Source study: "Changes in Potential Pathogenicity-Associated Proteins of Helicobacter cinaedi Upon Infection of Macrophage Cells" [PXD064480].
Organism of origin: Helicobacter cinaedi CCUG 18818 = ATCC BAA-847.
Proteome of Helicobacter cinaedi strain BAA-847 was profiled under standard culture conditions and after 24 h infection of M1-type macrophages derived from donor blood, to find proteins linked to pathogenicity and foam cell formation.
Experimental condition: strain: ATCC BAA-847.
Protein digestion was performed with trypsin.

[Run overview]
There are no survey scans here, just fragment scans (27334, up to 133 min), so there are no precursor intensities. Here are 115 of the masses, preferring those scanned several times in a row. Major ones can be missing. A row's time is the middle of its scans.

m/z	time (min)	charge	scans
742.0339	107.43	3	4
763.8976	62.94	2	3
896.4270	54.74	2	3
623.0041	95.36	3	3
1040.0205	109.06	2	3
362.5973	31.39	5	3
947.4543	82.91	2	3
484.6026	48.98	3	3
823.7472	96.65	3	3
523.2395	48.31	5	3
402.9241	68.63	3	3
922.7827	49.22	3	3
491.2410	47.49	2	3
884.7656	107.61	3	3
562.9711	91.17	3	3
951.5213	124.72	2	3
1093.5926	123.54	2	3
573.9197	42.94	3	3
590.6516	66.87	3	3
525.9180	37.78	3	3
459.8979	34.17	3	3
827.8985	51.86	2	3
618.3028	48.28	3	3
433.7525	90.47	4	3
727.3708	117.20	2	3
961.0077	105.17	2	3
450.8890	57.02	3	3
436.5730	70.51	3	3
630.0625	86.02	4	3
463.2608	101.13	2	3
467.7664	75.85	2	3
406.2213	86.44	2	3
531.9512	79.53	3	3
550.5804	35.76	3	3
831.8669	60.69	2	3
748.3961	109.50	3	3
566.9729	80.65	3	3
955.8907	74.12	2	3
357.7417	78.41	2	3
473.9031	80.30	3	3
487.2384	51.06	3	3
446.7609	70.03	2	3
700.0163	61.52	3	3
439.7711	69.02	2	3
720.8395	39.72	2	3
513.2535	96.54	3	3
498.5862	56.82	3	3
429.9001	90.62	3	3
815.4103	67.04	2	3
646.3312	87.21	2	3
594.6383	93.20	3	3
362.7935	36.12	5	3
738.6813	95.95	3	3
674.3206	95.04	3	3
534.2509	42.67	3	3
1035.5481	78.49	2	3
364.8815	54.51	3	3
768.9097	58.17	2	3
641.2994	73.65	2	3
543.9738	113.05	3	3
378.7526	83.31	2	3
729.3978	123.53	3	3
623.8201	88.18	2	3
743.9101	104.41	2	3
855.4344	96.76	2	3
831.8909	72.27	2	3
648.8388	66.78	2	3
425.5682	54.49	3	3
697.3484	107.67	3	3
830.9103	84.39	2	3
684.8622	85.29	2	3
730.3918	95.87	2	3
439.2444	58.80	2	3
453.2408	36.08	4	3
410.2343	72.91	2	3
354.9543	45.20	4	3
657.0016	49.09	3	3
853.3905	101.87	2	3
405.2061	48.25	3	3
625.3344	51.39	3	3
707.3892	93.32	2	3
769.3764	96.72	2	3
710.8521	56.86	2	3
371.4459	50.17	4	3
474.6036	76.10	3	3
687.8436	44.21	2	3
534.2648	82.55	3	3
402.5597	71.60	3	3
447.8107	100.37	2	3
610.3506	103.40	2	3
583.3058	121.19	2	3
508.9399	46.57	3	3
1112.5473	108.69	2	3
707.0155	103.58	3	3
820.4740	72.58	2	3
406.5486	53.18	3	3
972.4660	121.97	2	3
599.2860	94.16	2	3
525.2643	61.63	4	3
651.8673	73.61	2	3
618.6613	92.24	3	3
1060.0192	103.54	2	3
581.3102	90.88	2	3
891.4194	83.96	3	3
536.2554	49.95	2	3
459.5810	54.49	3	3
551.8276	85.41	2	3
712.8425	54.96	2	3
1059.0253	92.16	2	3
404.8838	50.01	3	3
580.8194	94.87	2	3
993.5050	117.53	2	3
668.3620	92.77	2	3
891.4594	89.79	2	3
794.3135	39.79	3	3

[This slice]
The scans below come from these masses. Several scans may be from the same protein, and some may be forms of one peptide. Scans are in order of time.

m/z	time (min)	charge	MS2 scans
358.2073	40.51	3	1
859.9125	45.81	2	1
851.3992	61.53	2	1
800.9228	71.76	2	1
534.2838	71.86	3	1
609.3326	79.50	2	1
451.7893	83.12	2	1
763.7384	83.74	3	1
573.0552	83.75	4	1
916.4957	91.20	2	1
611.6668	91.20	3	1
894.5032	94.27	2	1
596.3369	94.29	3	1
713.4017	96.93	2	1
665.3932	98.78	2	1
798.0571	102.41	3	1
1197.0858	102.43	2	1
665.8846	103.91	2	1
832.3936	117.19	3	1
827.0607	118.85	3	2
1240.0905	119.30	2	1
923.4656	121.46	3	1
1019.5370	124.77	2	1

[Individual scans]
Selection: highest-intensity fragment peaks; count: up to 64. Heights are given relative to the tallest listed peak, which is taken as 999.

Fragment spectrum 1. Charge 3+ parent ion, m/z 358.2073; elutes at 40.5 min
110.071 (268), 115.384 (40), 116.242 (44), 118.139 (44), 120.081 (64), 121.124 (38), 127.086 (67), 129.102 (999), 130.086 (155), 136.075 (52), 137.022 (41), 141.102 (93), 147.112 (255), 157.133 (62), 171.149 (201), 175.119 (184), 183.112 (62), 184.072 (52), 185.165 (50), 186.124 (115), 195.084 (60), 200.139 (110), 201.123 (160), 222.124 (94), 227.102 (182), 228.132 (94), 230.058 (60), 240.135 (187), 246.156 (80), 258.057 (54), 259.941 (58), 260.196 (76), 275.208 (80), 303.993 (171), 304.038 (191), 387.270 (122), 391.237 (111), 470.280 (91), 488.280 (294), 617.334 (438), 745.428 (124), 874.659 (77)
Best match: VVEKPEMLK [0.95]
Source protein: Biotin carboxylase (accC, A0AAI8QHF9)
Matched peaks: 129.10 is y1-H2O, 130.09 is y1-NH3, 147.11 is y1, 171.15 is a2, 260.20 is y2, 391.24 is y3, 617.33 is y5, 745.43 is y6

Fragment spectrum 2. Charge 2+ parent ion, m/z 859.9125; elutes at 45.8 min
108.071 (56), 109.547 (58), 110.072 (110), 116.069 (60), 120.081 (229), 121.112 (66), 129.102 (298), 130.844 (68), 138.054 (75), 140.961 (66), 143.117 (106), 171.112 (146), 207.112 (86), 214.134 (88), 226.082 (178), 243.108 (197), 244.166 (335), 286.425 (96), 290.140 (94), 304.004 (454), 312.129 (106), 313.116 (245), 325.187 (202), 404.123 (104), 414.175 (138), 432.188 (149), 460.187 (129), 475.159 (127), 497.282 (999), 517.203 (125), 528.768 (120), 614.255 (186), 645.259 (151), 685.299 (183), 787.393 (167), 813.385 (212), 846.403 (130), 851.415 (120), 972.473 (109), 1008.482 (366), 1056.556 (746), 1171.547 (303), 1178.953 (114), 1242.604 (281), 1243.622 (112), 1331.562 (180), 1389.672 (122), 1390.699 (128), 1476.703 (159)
Best match: QNSFGEPINC[+57.0215]EAKPK [0.90]
Source protein: Uncharacterized protein (HCBAA847_0742, A0AAI8QGP9)
Matched peaks: 120.08 is imm(F), 129.10 is y1-H2O, 226.08 is b2-NH3, 243.11 is b2, 244.17 is y2, 312.13 is b3-H2O, 313.12 is b3-NH3, 325.19 is int. PIN, 404.12 is int. NC[+57.0215]E, 460.19 is b4-NH3, 475.16 is int. NC[+57.0215]EA, 517.20 is b5-NH3, 528.77 is y9(2+), 614.26 is int. PINC[+57.0215]E, 645.26 is b6-H2O, 846.40 is y7, 851.42 is precursor-NH3(2+), 1056.56 is y9, 1242.60 is y11, 1389.67 is y12, 1476.70 is y13

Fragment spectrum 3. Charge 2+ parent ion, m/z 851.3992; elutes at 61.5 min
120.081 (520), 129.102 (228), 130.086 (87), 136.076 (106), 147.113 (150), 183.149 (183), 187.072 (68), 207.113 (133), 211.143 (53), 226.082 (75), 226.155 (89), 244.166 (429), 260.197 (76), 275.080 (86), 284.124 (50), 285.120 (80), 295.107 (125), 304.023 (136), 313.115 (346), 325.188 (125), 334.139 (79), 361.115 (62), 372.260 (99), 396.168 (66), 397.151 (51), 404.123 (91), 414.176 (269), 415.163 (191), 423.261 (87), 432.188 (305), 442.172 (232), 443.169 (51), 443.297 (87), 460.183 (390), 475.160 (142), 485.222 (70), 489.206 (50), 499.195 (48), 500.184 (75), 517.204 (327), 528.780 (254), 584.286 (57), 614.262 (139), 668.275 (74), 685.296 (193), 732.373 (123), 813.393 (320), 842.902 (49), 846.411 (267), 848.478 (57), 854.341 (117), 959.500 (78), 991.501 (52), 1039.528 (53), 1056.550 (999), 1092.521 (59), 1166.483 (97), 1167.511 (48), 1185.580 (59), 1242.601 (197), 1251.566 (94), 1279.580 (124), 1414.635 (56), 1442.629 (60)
Compared with scan 2, the neutral mass is about 17.03 Da lighter. The peaks in common include that scan's y2, y7, y9 and y9(2+). Moved by the same mass: scan 2's b2 to 226.08.
Best match: [-17.0265]-QNSFGEPINC[+57.0215]EAKPK [0.99]
Source protein: Uncharacterized protein (HCBAA847_0742, A0AAI8QGP9)
Matched peaks: 120.08 is imm(F), 129.10 is y1-H2O, 130.09 is y1-NH3, 147.11 is y1, 183.15 is int. PI-CO, 187.07 is int. GE, 211.14 is int. PI, 226.08 is b2, 226.16 is y2-H2O, 244.17 is y2, 275.08 is int. NC[+57.0215], 284.12 is int. GEP, 285.12 is a3, 295.11 is b3-H2O, 313.12 is b3, 325.19 is int. PIN, 334.14 is int. FGE, 361.12 is int. C[+57.0215]EA, 372.26 is y3, 404.12 is int. NC[+57.0215]E, 432.19 is a4, 442.17 is b4-H2O, 443.30 is y4, 460.18 is b4, 475.16 is int. NC[+57.0215]EA, 489.21 is a5, 499.20 is b5-H2O, 517.20 is b5, 528.78 is y9(2+), 614.26 is int. PINC[+57.0215]E, 685.30 is int. PINC[+57.0215]EA, 732.37 is y6, 846.41 is y7, 959.50 is y8, 1039.53 is y9-NH3, 1056.55 is y9

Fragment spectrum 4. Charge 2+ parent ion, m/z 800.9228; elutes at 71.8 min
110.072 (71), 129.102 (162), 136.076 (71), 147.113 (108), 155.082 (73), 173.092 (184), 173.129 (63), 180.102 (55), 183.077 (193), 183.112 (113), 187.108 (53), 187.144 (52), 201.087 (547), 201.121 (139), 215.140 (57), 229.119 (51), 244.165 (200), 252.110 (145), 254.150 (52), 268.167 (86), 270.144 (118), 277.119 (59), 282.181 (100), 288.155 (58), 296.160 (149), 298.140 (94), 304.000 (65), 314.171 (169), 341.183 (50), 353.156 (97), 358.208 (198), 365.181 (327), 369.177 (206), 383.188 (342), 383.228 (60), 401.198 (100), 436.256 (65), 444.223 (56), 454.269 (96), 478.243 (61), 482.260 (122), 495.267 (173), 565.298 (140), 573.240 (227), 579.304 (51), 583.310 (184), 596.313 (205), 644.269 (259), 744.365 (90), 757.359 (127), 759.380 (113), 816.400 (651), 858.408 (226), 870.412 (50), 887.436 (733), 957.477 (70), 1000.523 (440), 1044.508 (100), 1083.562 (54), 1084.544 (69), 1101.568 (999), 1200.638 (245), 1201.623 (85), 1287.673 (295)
Best match: EALSVTLAGYTHNPK [0.99]
Source protein: Uncharacterized protein (HCBAA847_0742, A0AAI8QGP9)
Matched peaks: 110.07 is imm(H), 129.10 is y1-H2O, 136.08 is imm(Y), 147.11 is y1, 173.09 is a2, 183.08 is b2-H2O, 187.11 is int. SV, 187.14 is int. TL-CO, 201.09 is b2, 215.14 is int. TL, 244.17 is y2, 252.11 is int. HN, 270.14 is int. SVT-H2O, 288.16 is int. SVT, 296.16 is b3-H2O, 314.17 is b3, 341.18 is y3-NH3, 353.16 is int. THN, 358.21 is y3, 383.19 is b4-H2O, 444.22 is y8(2+), 478.24 is y4-NH3, 482.26 is b5-H2O, 495.27 is y4, 583.31 is b6-H2O, 596.31 is y5, 759.38 is y6, 816.40 is y7, 870.41 is y8-NH3, 887.44 is y8, 1000.52 is y9, 1083.56 is y10-H2O, 1084.54 is y10-NH3, 1101.57 is y10, 1200.64 is y11, 1287.67 is y12

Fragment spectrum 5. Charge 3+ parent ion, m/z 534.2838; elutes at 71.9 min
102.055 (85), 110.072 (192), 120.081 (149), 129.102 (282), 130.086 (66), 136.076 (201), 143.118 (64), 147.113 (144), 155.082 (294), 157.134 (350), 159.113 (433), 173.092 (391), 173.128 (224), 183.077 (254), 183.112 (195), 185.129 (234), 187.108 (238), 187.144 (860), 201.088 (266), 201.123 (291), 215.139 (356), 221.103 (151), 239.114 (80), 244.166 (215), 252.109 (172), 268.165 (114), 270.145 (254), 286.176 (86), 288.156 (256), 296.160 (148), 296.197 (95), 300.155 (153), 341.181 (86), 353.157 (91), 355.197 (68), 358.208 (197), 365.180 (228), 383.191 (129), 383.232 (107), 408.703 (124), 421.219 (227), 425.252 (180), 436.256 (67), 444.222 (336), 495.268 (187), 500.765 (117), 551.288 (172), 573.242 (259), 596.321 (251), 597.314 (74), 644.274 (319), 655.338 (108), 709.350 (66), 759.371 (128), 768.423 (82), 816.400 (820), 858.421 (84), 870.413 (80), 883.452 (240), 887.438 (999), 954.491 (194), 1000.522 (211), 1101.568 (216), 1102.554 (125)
The same neutral mass as scan 4, in a different charge state and at about the same time. The peaks in common include that scan's y3, y4, y5, y7, y8, y8(2+), y9 and y10.
Best match: EALSVTLAGYTHNPK [0.99]
Source protein: Uncharacterized protein (HCBAA847_0742, A0AAI8QGP9)
Matched peaks: 102.06 is a1, 110.07 is imm(H), 129.10 is y1-H2O, 130.09 is y1-NH3, 136.08 is imm(Y), 147.11 is y1, 157.13 is int. AL-CO, 159.11 is int. SV-CO, 173.09 is a2, 173.13 is int. LS-CO, 183.08 is b2-H2O, 183.11 is int. LS-H2O, 185.13 is int. AL, 187.11 is int. SV, 187.14 is int. TL-CO, 201.09 is b2, 201.12 is int. LS, 215.14 is int. TL, 221.10 is int. TH-H2O, 239.11 is int. TH, 244.17 is y2, 252.11 is int. HN, 270.15 is int. SVT-H2O, 286.18 is a3, 288.16 is int. SVT, 296.16 is b3-H2O, 341.18 is y3-NH3, 353.16 is int. THN, 358.21 is y3, 383.19 is b4-H2O, 408.70 is y7(2+), 444.22 is y8(2+), 495.27 is y4, 500.77 is y9(2+), 551.29 is y10(2+), 596.32 is y5, 816.40 is y7, 870.41 is y8-NH3, 887.44 is y8, 1000.52 is y9, 1101.57 is y10

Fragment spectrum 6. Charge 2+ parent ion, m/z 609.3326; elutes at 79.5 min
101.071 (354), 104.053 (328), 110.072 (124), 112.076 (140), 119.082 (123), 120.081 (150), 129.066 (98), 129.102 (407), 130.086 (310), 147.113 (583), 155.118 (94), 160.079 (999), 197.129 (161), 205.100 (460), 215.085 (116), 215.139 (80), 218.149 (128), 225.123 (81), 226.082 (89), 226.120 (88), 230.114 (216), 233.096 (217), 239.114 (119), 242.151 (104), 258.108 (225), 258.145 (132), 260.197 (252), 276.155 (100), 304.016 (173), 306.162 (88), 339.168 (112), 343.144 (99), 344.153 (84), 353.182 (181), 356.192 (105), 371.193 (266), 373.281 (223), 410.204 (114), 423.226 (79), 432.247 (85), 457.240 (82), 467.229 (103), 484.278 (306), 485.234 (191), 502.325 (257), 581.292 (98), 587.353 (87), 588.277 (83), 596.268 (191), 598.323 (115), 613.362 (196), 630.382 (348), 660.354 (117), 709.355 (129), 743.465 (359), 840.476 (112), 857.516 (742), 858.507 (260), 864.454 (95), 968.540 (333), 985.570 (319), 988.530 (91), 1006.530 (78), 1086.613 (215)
Best match: MTQNLQELIK [0.99]
Source protein: Uncharacterized protein (HCBAA847_0742, A0AAI8QGP9)
Matched peaks: 101.07 is imm(Q), 104.05 is imm(M), 129.10 is y1-H2O, 130.09 is y1-NH3, 147.11 is y1, 205.10 is a2, 215.09 is b2-H2O, 230.11 is int. TQ, 233.10 is b2, 242.15 is int. LQ, 258.11 is int. QE, 260.20 is y2, 343.14 is b3-H2O, 353.18 is int. LQE-H2O, 356.19 is int. QNL, 371.19 is int. LQE, 373.28 is y3, 457.24 is int. TQNL, 484.28 is y8-H2O(2+), 485.23 is int. NLQE, 502.33 is y4, 588.28 is b5, 613.36 is y5-NH3, 630.38 is y5, 743.47 is y6, 840.48 is y7-NH3, 857.52 is y7, 968.54 is y8-NH3, 985.57 is y8, 1086.61 is y9

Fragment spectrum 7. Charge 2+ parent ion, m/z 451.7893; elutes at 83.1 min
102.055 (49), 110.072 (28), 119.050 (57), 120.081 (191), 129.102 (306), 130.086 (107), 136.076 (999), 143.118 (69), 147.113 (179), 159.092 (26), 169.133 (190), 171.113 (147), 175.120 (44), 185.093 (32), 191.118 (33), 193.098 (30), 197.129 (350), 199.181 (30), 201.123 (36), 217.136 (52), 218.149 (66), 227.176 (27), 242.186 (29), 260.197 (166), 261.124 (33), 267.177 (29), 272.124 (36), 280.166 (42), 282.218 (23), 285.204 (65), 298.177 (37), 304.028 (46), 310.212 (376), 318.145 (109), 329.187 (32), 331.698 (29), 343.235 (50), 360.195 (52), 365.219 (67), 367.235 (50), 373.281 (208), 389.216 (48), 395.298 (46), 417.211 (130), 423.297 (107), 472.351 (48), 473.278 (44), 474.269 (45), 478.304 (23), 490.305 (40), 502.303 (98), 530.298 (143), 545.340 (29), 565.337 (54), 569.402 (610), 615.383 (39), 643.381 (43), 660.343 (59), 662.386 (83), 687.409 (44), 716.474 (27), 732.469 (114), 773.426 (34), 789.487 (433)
Best match: IGYPVILK [0.99]
Source protein: Biotin carboxylase (accC, A0AAI8QHF9)
Matched peaks: 129.10 is y1-H2O, 130.09 is y1-NH3, 136.08 is imm(Y), 143.12 is a2, 147.11 is y1, 169.13 is int. PV-CO, 171.11 is b2, 197.13 is int. PV, 199.18 is int. IL-CO, 227.18 is int. IL, 242.19 is y2-H2O, 260.20 is y2, 261.12 is int. YP, 285.20 is y5(2+), 310.21 is int. PVI, 318.15 is int. GYP, 360.20 is int. YPV, 373.28 is y3, 417.21 is int. GYPV, 423.30 is int. PVIL, 472.35 is y4, 473.28 is int. YPVI, 502.30 is a5, 530.30 is b5, 569.40 is y5, 615.38 is a6, 643.38 is b6, 732.47 is y6, 789.49 is y7

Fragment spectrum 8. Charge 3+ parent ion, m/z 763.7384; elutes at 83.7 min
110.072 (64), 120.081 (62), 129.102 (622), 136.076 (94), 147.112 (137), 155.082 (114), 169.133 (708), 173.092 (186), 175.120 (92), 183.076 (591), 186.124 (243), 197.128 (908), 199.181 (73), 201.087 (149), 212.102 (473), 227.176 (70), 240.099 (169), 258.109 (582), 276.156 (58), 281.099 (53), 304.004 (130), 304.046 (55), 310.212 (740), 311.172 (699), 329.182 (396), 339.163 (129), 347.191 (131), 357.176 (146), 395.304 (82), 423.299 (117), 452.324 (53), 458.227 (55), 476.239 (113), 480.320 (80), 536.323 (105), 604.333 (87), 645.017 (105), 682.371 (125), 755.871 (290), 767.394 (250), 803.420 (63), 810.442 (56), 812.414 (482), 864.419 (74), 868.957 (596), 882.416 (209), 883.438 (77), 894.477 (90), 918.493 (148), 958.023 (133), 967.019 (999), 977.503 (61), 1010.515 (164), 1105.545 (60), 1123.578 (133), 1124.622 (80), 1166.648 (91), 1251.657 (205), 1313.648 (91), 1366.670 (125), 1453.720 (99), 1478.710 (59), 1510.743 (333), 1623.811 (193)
Best match: EAGVPVILGSDGALKDYKEAEK [0.99]
Source protein: Biotin carboxylase (accC, A0AAI8QHF9)
Matched peaks: 129.10 is y1-H2O, 136.08 is imm(Y), 147.11 is y1, 169.13 is int. VP-CO, 173.09 is a2, 183.08 is b2-H2O, 197.13 is int. VP, 199.18 is int. IL-CO, 201.09 is b2, 227.18 is int. IL, 240.10 is b3-H2O, 258.11 is b3, 276.16 is y2, 310.21 is int. PVI, 329.18 is y3-H2O, 339.16 is b4-H2O, 347.19 is y3, 357.18 is b4, 423.30 is int. PVIL, 458.23 is y4-H2O, 476.24 is y4, 480.32 is int. PVILG, 604.33 is y5, 755.87 is y14(2+), 767.39 is y6, 803.42 is y15-H2O(2+), 812.41 is y15(2+), 864.42 is y7-H2O, 868.96 is y16(2+), 882.42 is y7, 918.49 is y17(2+), 958.02 is y18-H2O(2+), 967.02 is y18(2+), 1010.52 is y8, 1251.66 is y11, 1366.67 is y12, 1453.72 is y13, 1510.74 is y14, 1623.81 is y15

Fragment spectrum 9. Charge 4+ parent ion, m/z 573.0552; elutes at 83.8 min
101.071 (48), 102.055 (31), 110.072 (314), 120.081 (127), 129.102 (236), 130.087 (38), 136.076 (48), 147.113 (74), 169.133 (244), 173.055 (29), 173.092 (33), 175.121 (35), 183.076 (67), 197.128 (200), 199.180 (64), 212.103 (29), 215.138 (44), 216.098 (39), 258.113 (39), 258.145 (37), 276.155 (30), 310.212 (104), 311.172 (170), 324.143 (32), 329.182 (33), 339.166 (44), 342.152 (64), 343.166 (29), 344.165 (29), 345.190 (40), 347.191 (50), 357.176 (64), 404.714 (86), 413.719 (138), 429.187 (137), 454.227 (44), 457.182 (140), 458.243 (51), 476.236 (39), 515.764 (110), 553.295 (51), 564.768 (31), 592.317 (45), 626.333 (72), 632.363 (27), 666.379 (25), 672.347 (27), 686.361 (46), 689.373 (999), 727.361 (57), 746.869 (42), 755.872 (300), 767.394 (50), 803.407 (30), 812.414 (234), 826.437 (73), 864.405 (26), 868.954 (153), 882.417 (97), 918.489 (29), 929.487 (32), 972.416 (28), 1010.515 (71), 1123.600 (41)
Same neutral mass as scan 8, in a different charge state and at about the same time. Recurring here: scan 8's y4, y6, y7, y8, y14(2+), y15(2+), y16(2+) and y17(2+).
Best match: EAGVPVILGSDGALKDYKEAEK [0.99]
Source protein: Biotin carboxylase (accC, A0AAI8QHF9)
Matched peaks: 102.06 is a1, 129.10 is y1-H2O, 130.09 is y1-NH3, 136.08 is imm(Y), 147.11 is y1, 173.09 is a2, 183.08 is b2-H2O, 258.15 is y2-H2O, 276.16 is y2, 310.21 is int. PVI, 329.18 is y3-H2O, 339.17 is b4-H2O, 347.19 is y3, 357.18 is b4, 454.23 is b5, 476.24 is y4, 553.30 is b6, 626.33 is y11(2+), 666.38 is b7, 727.36 is y13(2+), 746.87 is y14-H2O(2+), 755.87 is y14(2+), 767.39 is y6, 803.41 is y15-H2O(2+), 812.41 is y15(2+), 864.41 is y7-H2O, 868.95 is y16(2+), 882.42 is y7, 918.49 is y17(2+), 1010.52 is y8, 1123.60 is y9

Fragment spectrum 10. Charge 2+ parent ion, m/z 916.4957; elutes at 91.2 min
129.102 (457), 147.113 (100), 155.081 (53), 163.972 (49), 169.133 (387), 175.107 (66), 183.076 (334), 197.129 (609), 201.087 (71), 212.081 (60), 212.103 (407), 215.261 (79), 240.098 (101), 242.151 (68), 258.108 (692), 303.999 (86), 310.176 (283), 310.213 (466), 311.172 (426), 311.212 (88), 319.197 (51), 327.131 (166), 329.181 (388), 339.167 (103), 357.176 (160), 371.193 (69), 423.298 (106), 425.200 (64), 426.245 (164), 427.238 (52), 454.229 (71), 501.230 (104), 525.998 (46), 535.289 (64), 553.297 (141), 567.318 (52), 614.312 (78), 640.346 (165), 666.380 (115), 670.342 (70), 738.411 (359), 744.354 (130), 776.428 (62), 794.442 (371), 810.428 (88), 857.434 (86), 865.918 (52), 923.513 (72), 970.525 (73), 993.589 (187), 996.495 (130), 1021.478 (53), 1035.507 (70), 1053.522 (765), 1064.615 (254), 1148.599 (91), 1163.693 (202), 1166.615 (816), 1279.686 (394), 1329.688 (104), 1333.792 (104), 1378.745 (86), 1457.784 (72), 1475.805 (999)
Relative to scan 9, this peptide measures about 457.21 Da lighter. Shared peaks include that scan's b4, b5, b6, b7 and y1. Shifted by that mass, divided by the ion's charge: scan 9's y6 to 310.18 (y2 here), y7 to 425.20 (y3 here), y16(2+) to 640.35 (y12(2+) here).
Best match: EAGVPVILGSDGALKDYK [0.99]
Source protein: Biotin carboxylase (accC, A0AAI8QHF9)
Matched peaks: 129.10 is y1-H2O, 147.11 is y1, 169.13 is int. VP-CO, 183.08 is b2-H2O, 197.13 is int. VP, 201.09 is b2, 240.10 is b3-H2O, 242.15 is int. GAL, 258.11 is b3, 310.18 is y2, 310.21 is int. PVI, 329.18 is a4, 339.17 is b4-H2O, 357.18 is b4, 423.30 is int. PVIL, 425.20 is y3, 454.23 is b5, 535.29 is b6-H2O, 553.30 is b6, 640.35 is y12(2+), 666.38 is b7, 738.41 is y14(2+), 776.43 is y7-H2O, 794.44 is y7, 923.51 is b10, 996.50 is y9, 1035.51 is y10-H2O, 1053.52 is y10, 1148.60 is b13-H2O, 1166.62 is b13, 1279.69 is b14, 1378.75 is y13, 1457.78 is y14-H2O, 1475.81 is y14

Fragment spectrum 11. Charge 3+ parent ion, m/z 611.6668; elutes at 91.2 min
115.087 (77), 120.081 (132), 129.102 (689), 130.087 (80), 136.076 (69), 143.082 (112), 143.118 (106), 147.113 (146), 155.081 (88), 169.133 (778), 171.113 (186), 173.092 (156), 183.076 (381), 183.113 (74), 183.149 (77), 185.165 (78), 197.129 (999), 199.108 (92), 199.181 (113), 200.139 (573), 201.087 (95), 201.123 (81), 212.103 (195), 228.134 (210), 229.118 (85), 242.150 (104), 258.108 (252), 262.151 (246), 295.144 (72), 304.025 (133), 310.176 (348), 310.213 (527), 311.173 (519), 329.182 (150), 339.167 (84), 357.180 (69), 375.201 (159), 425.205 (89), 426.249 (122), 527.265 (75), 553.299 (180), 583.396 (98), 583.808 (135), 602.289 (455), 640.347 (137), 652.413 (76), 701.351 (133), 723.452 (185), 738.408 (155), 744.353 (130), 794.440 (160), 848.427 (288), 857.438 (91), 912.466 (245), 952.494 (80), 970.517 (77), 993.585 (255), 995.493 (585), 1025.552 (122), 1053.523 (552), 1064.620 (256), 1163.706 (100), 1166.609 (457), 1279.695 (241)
Best match: EAGVPVILGSDGALKDYK via the M+1 peak [0.99]
Source protein: Biotin carboxylase (accC, A0AAI8QHF9)
Matched peaks: 129.10 is y1-H2O, 130.09 is y1-NH3, 136.08 is imm(Y), 147.11 is y1, 173.09 is a2, 183.08 is b2-H2O, 201.09 is b2, 228.13 is int. AGV, 242.15 is int. GAL, 258.11 is b3, 310.18 is y2, 310.21 is int. PVI, 329.18 is a4, 339.17 is b4-H2O, 357.18 is b4, 425.21 is y3, 527.27 is y10(2+), 553.30 is b6, 583.81 is y11(2+), 640.35 is y12(2+), 738.41 is y14(2+), 794.44 is y7, 1053.52 is y10, 1166.61 is b13, 1279.70 is b14

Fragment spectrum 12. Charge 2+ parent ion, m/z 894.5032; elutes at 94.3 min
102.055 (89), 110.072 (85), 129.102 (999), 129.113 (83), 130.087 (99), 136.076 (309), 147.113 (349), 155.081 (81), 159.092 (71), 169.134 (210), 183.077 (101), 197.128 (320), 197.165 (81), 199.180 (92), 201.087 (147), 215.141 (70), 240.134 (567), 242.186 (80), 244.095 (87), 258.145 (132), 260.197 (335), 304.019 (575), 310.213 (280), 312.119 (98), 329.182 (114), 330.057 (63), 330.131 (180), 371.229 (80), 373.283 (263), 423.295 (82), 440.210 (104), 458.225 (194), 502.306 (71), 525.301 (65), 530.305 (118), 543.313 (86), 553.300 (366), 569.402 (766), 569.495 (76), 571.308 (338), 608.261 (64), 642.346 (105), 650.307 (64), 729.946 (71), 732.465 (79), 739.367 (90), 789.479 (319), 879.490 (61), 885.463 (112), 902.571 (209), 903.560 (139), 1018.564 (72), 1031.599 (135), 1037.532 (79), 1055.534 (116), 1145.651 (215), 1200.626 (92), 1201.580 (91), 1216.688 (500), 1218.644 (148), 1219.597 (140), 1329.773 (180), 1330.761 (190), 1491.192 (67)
Best match: EAEKIANEIGYPVILK via the M+1 peak [0.99]
Source protein: Biotin carboxylase (accC, A0AAI8QHF9)
Matched peaks: 102.06 is a1, 129.10 is y1-H2O, 130.09 is y1-NH3, 136.08 is imm(Y), 147.11 is y1, 169.13 is int. PV-CO, 183.08 is b2-H2O, 197.13 is int. PV, 201.09 is b2, 240.13 is int. EK-H2O, 242.19 is y2-H2O, 258.15 is int. EK, 260.20 is y2, 310.21 is int. PVI, 312.12 is b3-H2O, 329.18 is int. AEK, 330.13 is b3, 371.23 is int. EKI, 373.28 is y3, 423.30 is int. PVIL, 440.21 is b4-H2O, 458.23 is b4, 543.31 is a5, 553.30 is b5-H2O, 569.40 is y5, 571.31 is b5, 642.35 is b6, 732.47 is y6, 739.37 is b7-NH3, 789.48 is y7, 902.57 is y8, 1031.60 is y9, 1037.53 is b10-H2O, 1055.53 is b10, 1145.65 is y10, 1201.58 is b11-NH3, 1216.69 is y11, 1329.77 is y12

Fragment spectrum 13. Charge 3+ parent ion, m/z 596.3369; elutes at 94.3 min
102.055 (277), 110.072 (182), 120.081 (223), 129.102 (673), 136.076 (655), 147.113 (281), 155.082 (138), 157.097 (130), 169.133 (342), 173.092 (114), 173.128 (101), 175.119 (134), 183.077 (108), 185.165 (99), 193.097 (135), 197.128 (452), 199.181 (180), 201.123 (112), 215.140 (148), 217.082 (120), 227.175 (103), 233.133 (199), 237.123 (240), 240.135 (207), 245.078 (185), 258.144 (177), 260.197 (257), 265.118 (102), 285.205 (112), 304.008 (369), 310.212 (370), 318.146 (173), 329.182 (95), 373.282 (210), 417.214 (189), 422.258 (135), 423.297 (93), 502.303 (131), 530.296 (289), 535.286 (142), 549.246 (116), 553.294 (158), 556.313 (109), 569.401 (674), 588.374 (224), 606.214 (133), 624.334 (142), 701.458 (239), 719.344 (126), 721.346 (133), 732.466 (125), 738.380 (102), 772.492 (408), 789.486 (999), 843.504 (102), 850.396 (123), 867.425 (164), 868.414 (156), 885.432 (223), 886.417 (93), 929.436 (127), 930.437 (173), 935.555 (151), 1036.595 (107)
Compared with scan 7, the neutral mass is about 884.42 Da heavier. Recurring here: that scan's y1, y2, y3, y5, y5(2+), y6 and y7.
Best match: EAEKIANEIGYPVILK [0.90]
Source protein: Biotin carboxylase (accC, A0AAI8QHF9)
Matched peaks: 102.06 is a1, 129.10 is y1-H2O, 136.08 is imm(Y), 147.11 is y1, 173.09 is a2, 183.08 is b2-H2O, 260.20 is y2, 285.21 is y5(2+), 310.21 is int. PVI, 318.15 is int. GYP, 329.18 is int. AEK, 373.28 is y3, 417.21 is int. GYPV, 423.30 is int. PVIL, 553.29 is b5-H2O, 569.40 is y5, 624.33 is b6-H2O, 732.47 is y6, 738.38 is b7-H2O, 789.49 is y7, 867.43 is b8-H2O, 885.43 is b8
Probable co-eluting peptide: GVTYAISLQIK, charge 2, m/z 596.85; its peaks: 157.10 is b2, 258.14 is b3, 588.37 is y5, 701.46 is y6, 772.49 is y7, 935.56 is y8

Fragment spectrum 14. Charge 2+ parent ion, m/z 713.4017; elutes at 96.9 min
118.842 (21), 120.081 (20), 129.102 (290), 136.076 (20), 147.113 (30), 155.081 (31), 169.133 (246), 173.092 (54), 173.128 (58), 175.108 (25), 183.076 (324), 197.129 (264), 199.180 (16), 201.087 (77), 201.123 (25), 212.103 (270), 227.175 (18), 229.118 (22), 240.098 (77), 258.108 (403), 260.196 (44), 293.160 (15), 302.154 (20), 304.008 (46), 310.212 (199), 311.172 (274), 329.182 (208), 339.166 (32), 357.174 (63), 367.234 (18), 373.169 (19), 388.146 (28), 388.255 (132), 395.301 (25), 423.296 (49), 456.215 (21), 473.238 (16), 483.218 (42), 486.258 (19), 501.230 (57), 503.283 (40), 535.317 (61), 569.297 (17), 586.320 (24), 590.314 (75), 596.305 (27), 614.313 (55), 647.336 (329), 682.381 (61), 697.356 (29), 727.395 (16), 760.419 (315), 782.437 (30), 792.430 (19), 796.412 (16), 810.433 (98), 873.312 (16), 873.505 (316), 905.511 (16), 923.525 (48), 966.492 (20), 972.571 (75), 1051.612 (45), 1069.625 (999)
Compared with scan 10, the neutral mass is about 406.19 Da lighter. Shared peaks include that scan's b2, b3, b4, b10 and y1. Moved by the same mass: scan 10's y7 to 388.26 (y4 here), y9 to 590.31 (y6 here), y10 to 647.34 (y7 here), y13 to 972.57 (y10 here), y14 to 1069.63 (y11 here).
Best match: EAGVPVILGSDGALK [0.99]
Source protein: Biotin carboxylase (accC, A0AAI8QHF9)
Matched peaks: 129.10 is y1-H2O, 147.11 is y1, 169.13 is int. VP-CO, 173.09 is a2, 183.08 is b2-H2O, 197.13 is int. VP, 199.18 is int. IL-CO, 201.09 is b2, 227.18 is int. IL, 240.10 is b3-H2O, 258.11 is b3, 260.20 is y2, 310.21 is int. PVI, 329.18 is a4, 339.17 is b4-H2O, 357.17 is b4, 373.17 is int. LGSD, 388.26 is y4, 423.30 is int. PVIL, 486.26 is y5-NH3, 503.28 is y5, 535.32 is y11(2+), 590.31 is y6, 647.34 is y7, 760.42 is y8, 873.51 is y9, 905.51 is b10-H2O, 923.53 is b10, 972.57 is y10, 1051.61 is y11-H2O, 1069.63 is y11

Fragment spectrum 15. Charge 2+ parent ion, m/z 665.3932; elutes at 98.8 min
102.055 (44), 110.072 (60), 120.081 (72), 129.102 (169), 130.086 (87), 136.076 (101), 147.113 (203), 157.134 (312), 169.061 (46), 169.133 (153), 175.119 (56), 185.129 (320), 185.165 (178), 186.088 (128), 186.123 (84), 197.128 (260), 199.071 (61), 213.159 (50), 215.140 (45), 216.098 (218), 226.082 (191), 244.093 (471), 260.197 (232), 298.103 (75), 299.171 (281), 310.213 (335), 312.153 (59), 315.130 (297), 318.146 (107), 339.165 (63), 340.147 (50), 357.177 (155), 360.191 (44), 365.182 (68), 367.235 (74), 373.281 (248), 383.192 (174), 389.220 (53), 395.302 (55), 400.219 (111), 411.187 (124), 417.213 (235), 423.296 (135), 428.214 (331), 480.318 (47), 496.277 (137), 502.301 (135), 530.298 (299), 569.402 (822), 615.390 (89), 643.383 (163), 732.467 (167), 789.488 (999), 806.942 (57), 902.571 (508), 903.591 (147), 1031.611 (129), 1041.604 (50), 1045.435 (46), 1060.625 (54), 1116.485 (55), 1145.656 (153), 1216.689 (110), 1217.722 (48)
Against scan 7, this peptide measures about 427.21 Da heavier. Recurring here: that scan's y1, y2, y3, y5, y6 and y7.
Best match: IANEIGYPVILK [0.99]
Source protein: Biotin carboxylase (accC, A0AAI8QHF9)
Matched peaks: 102.06 is imm(E), 129.10 is y1-H2O, 130.09 is y1-NH3, 136.08 is imm(Y), 147.11 is y1, 157.13 is a2, 169.13 is int. PV-CO, 185.13 is b2, 185.17 is int. VI-CO, 186.09 is int. AN, 197.13 is int. PV, 213.16 is int. VI, 216.10 is int. NE-CO, 226.08 is int. NE-H2O, 244.09 is int. NE, 260.20 is y2, 299.17 is b3, 310.21 is int. PVI, 315.13 is int. ANE, 318.15 is int. GYP, 339.17 is int. NEI-H2O, 357.18 is int. NEI, 360.19 is int. YPV, 373.28 is y3, 400.22 is a4, 411.19 is b4-NH3, 417.21 is int. GYPV, 423.30 is int. PVIL, 428.21 is b4, 569.40 is y5, 732.47 is y6, 789.49 is y7, 902.57 is y8, 1031.61 is y9, 1145.66 is y10, 1216.69 is y11

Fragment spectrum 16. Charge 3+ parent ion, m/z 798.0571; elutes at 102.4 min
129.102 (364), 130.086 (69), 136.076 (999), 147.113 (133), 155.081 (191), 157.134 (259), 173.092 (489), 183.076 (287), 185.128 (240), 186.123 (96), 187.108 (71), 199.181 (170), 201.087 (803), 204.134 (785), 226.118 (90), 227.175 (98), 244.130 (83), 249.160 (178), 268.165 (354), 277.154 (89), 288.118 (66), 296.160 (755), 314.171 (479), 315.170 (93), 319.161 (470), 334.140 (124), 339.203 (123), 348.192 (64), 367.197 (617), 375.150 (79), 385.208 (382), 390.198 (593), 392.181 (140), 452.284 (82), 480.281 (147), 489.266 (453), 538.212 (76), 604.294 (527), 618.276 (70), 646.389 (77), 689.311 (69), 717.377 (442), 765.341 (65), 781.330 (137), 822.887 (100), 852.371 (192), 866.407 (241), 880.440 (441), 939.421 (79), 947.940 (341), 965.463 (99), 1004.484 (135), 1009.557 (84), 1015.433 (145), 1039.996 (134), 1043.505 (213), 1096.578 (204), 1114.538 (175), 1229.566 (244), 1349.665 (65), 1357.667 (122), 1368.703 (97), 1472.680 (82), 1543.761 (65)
Best match: EAIAIYSTADKDAYYLDVADGK [0.99]
Source protein: Biotin carboxylase (accC, A0AAI8QHF9)
Matched peaks: 129.10 is y1-H2O, 130.09 is y1-NH3, 136.08 is imm(Y), 147.11 is y1, 157.13 is int. AI-CO, 173.09 is a2, 183.08 is b2-H2O, 185.13 is int. AI, 186.12 is y2-H2O, 187.11 is y2-NH3, 201.09 is b2, 204.13 is y2, 244.13 is int. DK, 249.16 is int. IY-CO, 277.15 is int. IY, 288.12 is int. TAD, 296.16 is b3-H2O, 314.17 is b3, 319.16 is y3, 348.19 is int. AIY, 367.20 is b4-H2O, 375.15 is int. STAD, 385.21 is b4, 390.20 is y4, 392.18 is int. YLD, 480.28 is b5-H2O, 489.27 is y5, 604.29 is y6, 717.38 is y7, 822.89 is y15(2+), 866.41 is y16(2+), 880.44 is y8, 939.42 is y17-NH3(2+), 947.94 is y17(2+), 1004.48 is y18(2+), 1040.00 is y19(2+), 1043.51 is y9, 1114.54 is y10, 1229.57 is y11, 1349.67 is b13, 1357.67 is y12, 1472.68 is y13

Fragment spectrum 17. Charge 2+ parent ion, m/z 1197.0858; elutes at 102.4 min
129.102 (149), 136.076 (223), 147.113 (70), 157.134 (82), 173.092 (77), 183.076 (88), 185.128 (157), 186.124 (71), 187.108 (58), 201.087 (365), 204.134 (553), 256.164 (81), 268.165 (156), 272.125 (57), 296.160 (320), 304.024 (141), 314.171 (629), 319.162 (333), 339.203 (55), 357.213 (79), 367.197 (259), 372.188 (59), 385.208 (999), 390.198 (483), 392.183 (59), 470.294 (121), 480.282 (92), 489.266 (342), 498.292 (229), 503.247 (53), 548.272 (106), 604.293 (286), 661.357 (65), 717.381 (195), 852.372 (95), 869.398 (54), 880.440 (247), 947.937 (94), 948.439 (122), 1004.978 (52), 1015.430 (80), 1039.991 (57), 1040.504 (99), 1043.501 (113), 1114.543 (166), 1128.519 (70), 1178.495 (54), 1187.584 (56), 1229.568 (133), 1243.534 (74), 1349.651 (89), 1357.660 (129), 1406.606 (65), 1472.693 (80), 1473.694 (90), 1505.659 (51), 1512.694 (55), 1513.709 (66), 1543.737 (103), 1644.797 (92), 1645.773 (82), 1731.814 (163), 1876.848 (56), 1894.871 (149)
Best match: EAIAIYSTADKDAYYLDVADGK via the M+1 peak [0.99]
Source protein: Biotin carboxylase (accC, A0AAI8QHF9)
Matched peaks: 129.10 is y1-H2O, 136.08 is imm(Y), 147.11 is y1, 157.13 is int. AI-CO, 173.09 is a2, 183.08 is b2-H2O, 185.13 is int. AI, 186.12 is y2-H2O, 187.11 is y2-NH3, 201.09 is b2, 204.13 is y2, 256.16 is int. AIA, 296.16 is b3-H2O, 314.17 is b3, 319.16 is y3, 357.21 is a4, 367.20 is b4-H2O, 372.19 is y4-H2O, 385.21 is b4, 390.20 is y4, 392.18 is int. YLD, 470.29 is a5, 480.28 is b5-H2O, 489.27 is y5, 498.29 is b5, 604.29 is y6, 661.36 is b6, 717.38 is y7, 880.44 is y8, 947.94 is y17(2+), 948.44 is y17(2+) iso1, 1039.99 is y19(2+), 1043.50 is y9, 1114.54 is y10, 1187.58 is precursor-H2O(2+), 1229.57 is y11, 1349.65 is b13, 1357.66 is y12, 1472.69 is y13, 1473.69 is y13 iso1, 1543.74 is y14, 1731.81 is y16, 1876.85 is y17-H2O, 1894.87 is y17

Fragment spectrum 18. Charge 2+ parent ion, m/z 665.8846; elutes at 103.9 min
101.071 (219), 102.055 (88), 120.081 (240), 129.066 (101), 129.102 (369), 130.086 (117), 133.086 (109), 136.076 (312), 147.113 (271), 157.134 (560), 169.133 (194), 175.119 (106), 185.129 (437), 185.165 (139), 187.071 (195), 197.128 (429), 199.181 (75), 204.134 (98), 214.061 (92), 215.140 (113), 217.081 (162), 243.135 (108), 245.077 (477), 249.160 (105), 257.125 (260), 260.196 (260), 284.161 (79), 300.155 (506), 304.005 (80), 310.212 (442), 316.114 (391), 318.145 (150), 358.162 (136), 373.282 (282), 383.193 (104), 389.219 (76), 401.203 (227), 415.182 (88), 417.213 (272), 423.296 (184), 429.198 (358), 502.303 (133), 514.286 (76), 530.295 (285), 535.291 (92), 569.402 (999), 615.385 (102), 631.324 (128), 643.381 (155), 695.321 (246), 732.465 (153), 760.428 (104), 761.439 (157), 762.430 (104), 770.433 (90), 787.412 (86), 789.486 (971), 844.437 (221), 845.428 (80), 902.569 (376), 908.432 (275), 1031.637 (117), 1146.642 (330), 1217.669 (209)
Compared with scan 15, this peptide measures about 0.98 Da heavier. Recurring here: scan 15's b2, y1, y2, y3, y5, y6, y7 and y8. Shifted by that mass: scan 15's b3 to 300.16, b4 to 429.20, y10 to 1146.64, y11 to 1217.67.
Best match: IAN[+0.9840]EIGYPVILK [0.99]
Source protein: Biotin carboxylase (accC, A0AAI8QHF9)
Matched peaks: 102.06 is imm(E), 129.10 is y1-H2O, 130.09 is y1-NH3, 136.08 is imm(Y), 147.11 is y1, 157.13 is a2, 169.13 is int. PV-CO, 185.13 is b2, 187.07 is int. AN[+0.9840], 197.13 is int. PV, 215.14 is int. EI-CO, 217.08 is int. N[+0.9840]E-CO, 243.14 is int. EI, 245.08 is int. N[+0.9840]E, 260.20 is y2, 300.16 is b3, 310.21 is int. PVI, 316.11 is int. AN[+0.9840]E, 318.15 is int. GYP, 358.16 is int. N[+0.9840]EI, 373.28 is y3, 401.20 is a4, 415.18 is int. N[+0.9840]EIG, 417.21 is int. GYPV, 423.30 is int. PVIL, 429.20 is b4, 569.40 is y5, 732.47 is y6, 789.49 is y7, 902.57 is y8, 1146.64 is y10, 1217.67 is y11

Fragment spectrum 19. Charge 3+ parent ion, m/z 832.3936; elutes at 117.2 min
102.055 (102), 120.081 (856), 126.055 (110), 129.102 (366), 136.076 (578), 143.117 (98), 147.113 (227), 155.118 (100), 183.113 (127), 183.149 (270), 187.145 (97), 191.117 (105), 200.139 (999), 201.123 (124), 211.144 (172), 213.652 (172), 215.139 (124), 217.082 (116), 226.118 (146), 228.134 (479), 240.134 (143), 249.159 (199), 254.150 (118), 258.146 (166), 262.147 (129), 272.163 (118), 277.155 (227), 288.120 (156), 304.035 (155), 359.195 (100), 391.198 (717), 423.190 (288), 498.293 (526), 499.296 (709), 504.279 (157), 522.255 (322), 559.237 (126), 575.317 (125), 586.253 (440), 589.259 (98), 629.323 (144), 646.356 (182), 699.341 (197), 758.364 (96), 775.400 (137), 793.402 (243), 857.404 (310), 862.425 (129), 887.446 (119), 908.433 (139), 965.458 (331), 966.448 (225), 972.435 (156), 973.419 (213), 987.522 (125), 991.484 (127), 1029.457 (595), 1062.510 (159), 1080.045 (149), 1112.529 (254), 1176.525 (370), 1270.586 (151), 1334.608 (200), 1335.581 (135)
Best match: NLYLAAESEAVSAFGDGTIYM[+15.9949]EK [0.99]
Source protein: Biotin carboxylase (accC, A0AAI8QHF9)
Matched peaks: 102.06 is imm(E), 120.08 is imm(F), 129.10 is y1-H2O, 136.08 is imm(Y), 147.11 is y1, 187.15 is int. TI-CO, 200.14 is a2, 215.14 is int. TI, 217.08 is int. ES, 228.13 is b2, 249.16 is int. LY-CO, 254.15 is int. GTI-H2O, 258.15 is y2-H2O, 272.16 is int. GTI, 277.16 is int. LY, 288.12 is int. AES, 359.20 is y3-CH4SO, 391.20 is b3, 423.19 is y3, 504.28 is b4, 522.26 is y4-CH4SO, 575.32 is b5, 586.25 is y4, 629.32 is b6-NH3, 646.36 is b6, 699.34 is y5, 758.36 is b7-NH3, 775.40 is b7, 857.40 is y7, 862.43 is b8, 908.43 is y8-CH4SO, 965.46 is y9-CH4SO, 972.44 is y8, 991.48 is b9, 1029.46 is y9, 1062.51 is b10, 1112.53 is y10-CH4SO, 1176.53 is y10, 1334.61 is y12

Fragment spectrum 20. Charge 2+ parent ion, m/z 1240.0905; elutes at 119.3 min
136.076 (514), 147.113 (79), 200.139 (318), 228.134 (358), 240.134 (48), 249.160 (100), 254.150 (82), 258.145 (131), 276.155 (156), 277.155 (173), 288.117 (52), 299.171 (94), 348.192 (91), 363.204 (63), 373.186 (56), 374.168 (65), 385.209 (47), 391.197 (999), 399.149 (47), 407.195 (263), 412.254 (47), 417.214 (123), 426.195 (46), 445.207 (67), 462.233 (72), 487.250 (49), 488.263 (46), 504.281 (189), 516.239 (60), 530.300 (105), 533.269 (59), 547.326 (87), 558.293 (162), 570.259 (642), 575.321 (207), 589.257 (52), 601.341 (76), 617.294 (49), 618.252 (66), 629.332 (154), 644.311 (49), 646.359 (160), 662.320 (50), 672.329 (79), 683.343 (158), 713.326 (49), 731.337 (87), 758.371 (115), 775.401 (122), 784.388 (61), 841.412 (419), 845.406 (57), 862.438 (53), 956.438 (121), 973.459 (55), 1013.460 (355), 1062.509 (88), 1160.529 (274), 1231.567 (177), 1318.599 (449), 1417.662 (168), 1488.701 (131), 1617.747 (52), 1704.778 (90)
Against scan 19, the neutral mass is about 15.99 Da lighter. Shared peaks include that scan's b3, b4, b5, b6, b7, b8, b10 and y1. Shifted by that mass: scan 19's y3 to 407.20, y4 to 570.26, y5 to 683.34, y7 to 841.41, y8 to 956.44.
Best match: NLYLAAESEAVSAFGDGTIYMEK [0.99]
Source protein: Biotin carboxylase (accC, A0AAI8QHF9)
Matched peaks: 136.08 is imm(Y), 147.11 is y1, 200.14 is a2, 228.13 is b2, 249.16 is int. LY-CO, 258.15 is y2-H2O, 276.16 is y2, 277.16 is int. LY, 288.12 is int. AES, 348.19 is int. YLA, 363.20 is a3, 373.19 is b3-H2O, 374.17 is b3-NH3, 385.21 is int. LAAE, 391.20 is b3, 407.20 is y3, 487.25 is b4-NH3, 504.28 is b4, 547.33 is a5, 558.29 is b5-NH3, 570.26 is y4, 575.32 is b5, 629.33 is b6-NH3, 646.36 is b6, 683.34 is y5, 758.37 is b7-NH3, 775.40 is b7, 784.39 is y6, 841.41 is y7, 845.41 is b8-NH3, 862.44 is b8, 956.44 is y8, 973.46 is b9-H2O, 1013.46 is y9, 1062.51 is b10, 1160.53 is y10, 1231.57 is y11, 1318.60 is y12, 1417.66 is y13, 1488.70 is y14, 1617.75 is y15, 1704.78 is y16

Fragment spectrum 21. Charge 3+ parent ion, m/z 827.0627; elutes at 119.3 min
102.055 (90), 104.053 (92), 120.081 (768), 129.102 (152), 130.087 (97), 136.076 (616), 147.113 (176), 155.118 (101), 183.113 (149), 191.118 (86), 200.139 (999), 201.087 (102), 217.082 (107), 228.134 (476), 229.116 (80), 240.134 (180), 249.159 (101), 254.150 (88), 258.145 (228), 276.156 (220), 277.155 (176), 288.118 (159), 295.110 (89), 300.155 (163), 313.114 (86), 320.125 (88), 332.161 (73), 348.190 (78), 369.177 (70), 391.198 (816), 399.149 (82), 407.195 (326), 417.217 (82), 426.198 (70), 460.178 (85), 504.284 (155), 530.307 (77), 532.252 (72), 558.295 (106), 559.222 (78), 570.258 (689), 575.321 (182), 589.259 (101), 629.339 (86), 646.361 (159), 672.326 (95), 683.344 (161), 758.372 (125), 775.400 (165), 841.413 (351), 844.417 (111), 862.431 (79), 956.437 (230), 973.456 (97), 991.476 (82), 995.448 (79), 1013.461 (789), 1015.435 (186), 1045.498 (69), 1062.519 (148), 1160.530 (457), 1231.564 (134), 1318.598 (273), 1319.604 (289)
The same neutral mass as scan 20, at another charge and at about the same time. Recurring here: that scan's y4, y5, y7, y8, y9, y10, y11 and y12.
Best match: NLYLAAESEAVSAFGDGTIYMEK [0.99]
Source protein: Biotin carboxylase (accC, A0AAI8QHF9)
Matched peaks: 102.06 is imm(E), 104.05 is imm(M), 120.08 is imm(F), 129.10 is y1-H2O, 130.09 is y1-NH3, 136.08 is imm(Y), 147.11 is y1, 200.14 is a2, 201.09 is int. AE, 217.08 is int. ES, 228.13 is b2, 249.16 is int. LY-CO, 258.15 is y2-H2O, 276.16 is y2, 277.16 is int. LY, 288.12 is int. AES, 295.11 is int. YM, 300.16 is int. EAV, 320.13 is int. FGD, 348.19 is int. YLA, 391.20 is b3, 407.20 is y3, 504.28 is b4, 558.30 is b5-NH3, 570.26 is y4, 575.32 is b5, 646.36 is b6, 683.34 is y5, 758.37 is b7-NH3, 775.40 is b7, 841.41 is y7, 844.42 is b8-H2O, 862.43 is b8, 956.44 is y8, 973.46 is b9-H2O, 991.48 is b9, 995.45 is y9-H2O, 1013.46 is y9, 1062.52 is b10, 1160.53 is y10, 1231.56 is y11, 1318.60 is y12, 1319.60 is y12 iso1

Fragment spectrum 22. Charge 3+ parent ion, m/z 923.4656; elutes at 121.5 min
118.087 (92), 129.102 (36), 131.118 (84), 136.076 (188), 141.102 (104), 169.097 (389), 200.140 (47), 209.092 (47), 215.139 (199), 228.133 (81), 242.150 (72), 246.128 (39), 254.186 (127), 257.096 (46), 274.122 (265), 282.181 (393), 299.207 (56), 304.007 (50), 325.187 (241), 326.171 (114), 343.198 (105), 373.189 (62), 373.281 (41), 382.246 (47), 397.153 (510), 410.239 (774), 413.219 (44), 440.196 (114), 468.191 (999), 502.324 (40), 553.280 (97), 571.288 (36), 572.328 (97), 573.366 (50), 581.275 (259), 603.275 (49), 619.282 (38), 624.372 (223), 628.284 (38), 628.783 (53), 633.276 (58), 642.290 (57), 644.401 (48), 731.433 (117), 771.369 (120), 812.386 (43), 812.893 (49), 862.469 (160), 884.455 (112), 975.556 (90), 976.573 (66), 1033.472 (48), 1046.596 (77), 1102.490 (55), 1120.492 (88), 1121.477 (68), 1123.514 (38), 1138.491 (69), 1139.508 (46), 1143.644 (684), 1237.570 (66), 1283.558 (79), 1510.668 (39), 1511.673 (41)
Best match: IC[+57.0215]VGGDKSSESYLN[+0.9840]IPAIMSAAELLK via the M+1 peak [0.85]; else another sequence or form [0.15]
Source protein: Biotin carboxylase (accC, A0AAI8QHF9)
Matched peaks: 129.10 is y1-H2O, 136.08 is imm(Y), 246.13 is a2, 274.12 is b2, 282.18 is int. IPA, 326.17 is int. N[+0.9840]IP, 373.19 is b3, 373.28 is y3, 413.22 is int. PAIM, 502.32 is y4, 571.29 is int. PAIMSA, 572.33 is y11(2+), 573.37 is y5, 633.28 is b12-H2O(2+), 642.29 is b12(2+), 644.40 is y6, 731.43 is y7, 812.89 is b15(2+), 862.47 is y8, 975.56 is y9, 1033.47 is b10, 1046.60 is y10, 1102.49 is b11-H2O, 1120.49 is b11, 1143.64 is y11, 1283.56 is b12, 1511.67 is b14

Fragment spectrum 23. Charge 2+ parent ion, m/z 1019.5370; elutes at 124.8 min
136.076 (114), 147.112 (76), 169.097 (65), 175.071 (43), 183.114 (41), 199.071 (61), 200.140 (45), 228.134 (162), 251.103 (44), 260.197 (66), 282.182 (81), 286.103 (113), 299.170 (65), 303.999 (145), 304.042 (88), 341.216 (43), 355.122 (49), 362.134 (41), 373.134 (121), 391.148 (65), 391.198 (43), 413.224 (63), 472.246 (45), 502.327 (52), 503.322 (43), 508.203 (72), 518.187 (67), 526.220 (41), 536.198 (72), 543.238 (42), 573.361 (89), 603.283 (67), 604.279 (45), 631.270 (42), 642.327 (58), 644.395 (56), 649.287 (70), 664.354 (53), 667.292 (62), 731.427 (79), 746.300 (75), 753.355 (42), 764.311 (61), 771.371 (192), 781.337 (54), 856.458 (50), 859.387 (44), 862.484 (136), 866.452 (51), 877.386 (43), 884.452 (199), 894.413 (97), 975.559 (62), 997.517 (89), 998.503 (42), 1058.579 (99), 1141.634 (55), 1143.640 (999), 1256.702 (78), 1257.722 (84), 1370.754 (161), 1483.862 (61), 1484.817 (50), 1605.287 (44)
Best match: SSESYLNIPAIMSAAELLK via the M+1 peak [0.99]
Source protein: Biotin carboxylase (accC, A0AAI8QHF9)
Matched peaks: 136.08 is imm(Y), 147.11 is y1, 169.10 is int. PA, 175.07 is b2, 200.14 is int. LN-CO, 228.13 is int. LN, 251.10 is int. SY, 260.20 is y2, 282.18 is int. IPA, 286.10 is b3-H2O, 341.22 is int. LNI, 373.13 is b4-H2O, 391.15 is b4, 391.20 is int. YLN, 413.22 is int. PAIM, 502.33 is y4, 536.20 is b5-H2O, 573.36 is y5, 644.40 is y6, 649.29 is b6-H2O, 667.29 is b6, 731.43 is y7, 764.31 is b7-NH3, 781.34 is b7, 862.48 is y8, 877.39 is b8-NH3, 894.41 is b8, 975.56 is y9, 1143.64 is y11, 1370.75 is y13, 1483.86 is y14

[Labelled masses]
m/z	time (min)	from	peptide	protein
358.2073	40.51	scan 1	VVEKPEMLK	accC
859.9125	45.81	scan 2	QNSFGEPINC[+57.0215]EAKPK	Uncharacterized protein (A0AAI8QGP9)
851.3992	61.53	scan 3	[-17.0265]-QNSFGEPINC[+57.0215]EAKPK	Uncharacterized protein (A0AAI8QGP9)
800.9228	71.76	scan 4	EALSVTLAGYTHNPK	Uncharacterized protein (A0AAI8QGP9)
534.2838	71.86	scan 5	EALSVTLAGYTHNPK	Uncharacterized protein (A0AAI8QGP9)
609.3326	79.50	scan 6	MTQNLQELIK	Uncharacterized protein (A0AAI8QGP9)
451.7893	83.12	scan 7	IGYPVILK	accC
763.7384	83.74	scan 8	EAGVPVILGSDGALKDYKEAEK	accC
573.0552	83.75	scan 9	EAGVPVILGSDGALKDYKEAEK	accC
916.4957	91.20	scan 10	EAGVPVILGSDGALKDYK	accC
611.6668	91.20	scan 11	EAGVPVILGSDGALKDYK via the M+1 peak	accC
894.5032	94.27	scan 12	EAEKIANEIGYPVILK via the M+1 peak	accC
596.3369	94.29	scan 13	EAEKIANEIGYPVILK	accC
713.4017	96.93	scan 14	EAGVPVILGSDGALK	accC
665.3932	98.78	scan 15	IANEIGYPVILK	accC
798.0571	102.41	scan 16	EAIAIYSTADKDAYYLDVADGK	accC
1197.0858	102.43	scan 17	EAIAIYSTADKDAYYLDVADGK via the M+1 peak	accC
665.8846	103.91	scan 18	IAN[+0.9840]EIGYPVILK	accC
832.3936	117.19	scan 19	NLYLAAESEAVSAFGDGTIYM[+15.9949]EK	accC
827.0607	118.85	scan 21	NLYLAAESEAVSAFGDGTIYMEK	accC
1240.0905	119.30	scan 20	NLYLAAESEAVSAFGDGTIYMEK	accC
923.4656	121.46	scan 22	IC[+57.0215]VGGDKSSESYLN[+0.9840]IPAIMSAAELLK via the M+1 peak	accC
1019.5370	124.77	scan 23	SSESYLNIPAIMSAAELLK via the M+1 peak	accC

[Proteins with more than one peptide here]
- Scans 1, 7, 8, 9, 10, 11, 12, 13, 14, 15, 16, 17, 18, 19, 20, 21, 22 and 23: 11 peptides of Biotin carboxylase (accC, A0AAI8QHF9). These scans cover residues 33-80, 131-164 and 176-207 of its 454 residues.
- Scans 2, 3, 4, 5 and 6: 3 peptides of Uncharacterized protein (HCBAA847_0742, A0AAI8QGP9). These scans cover residues 1-10, 54-68 and 77-91 of its 214 residues.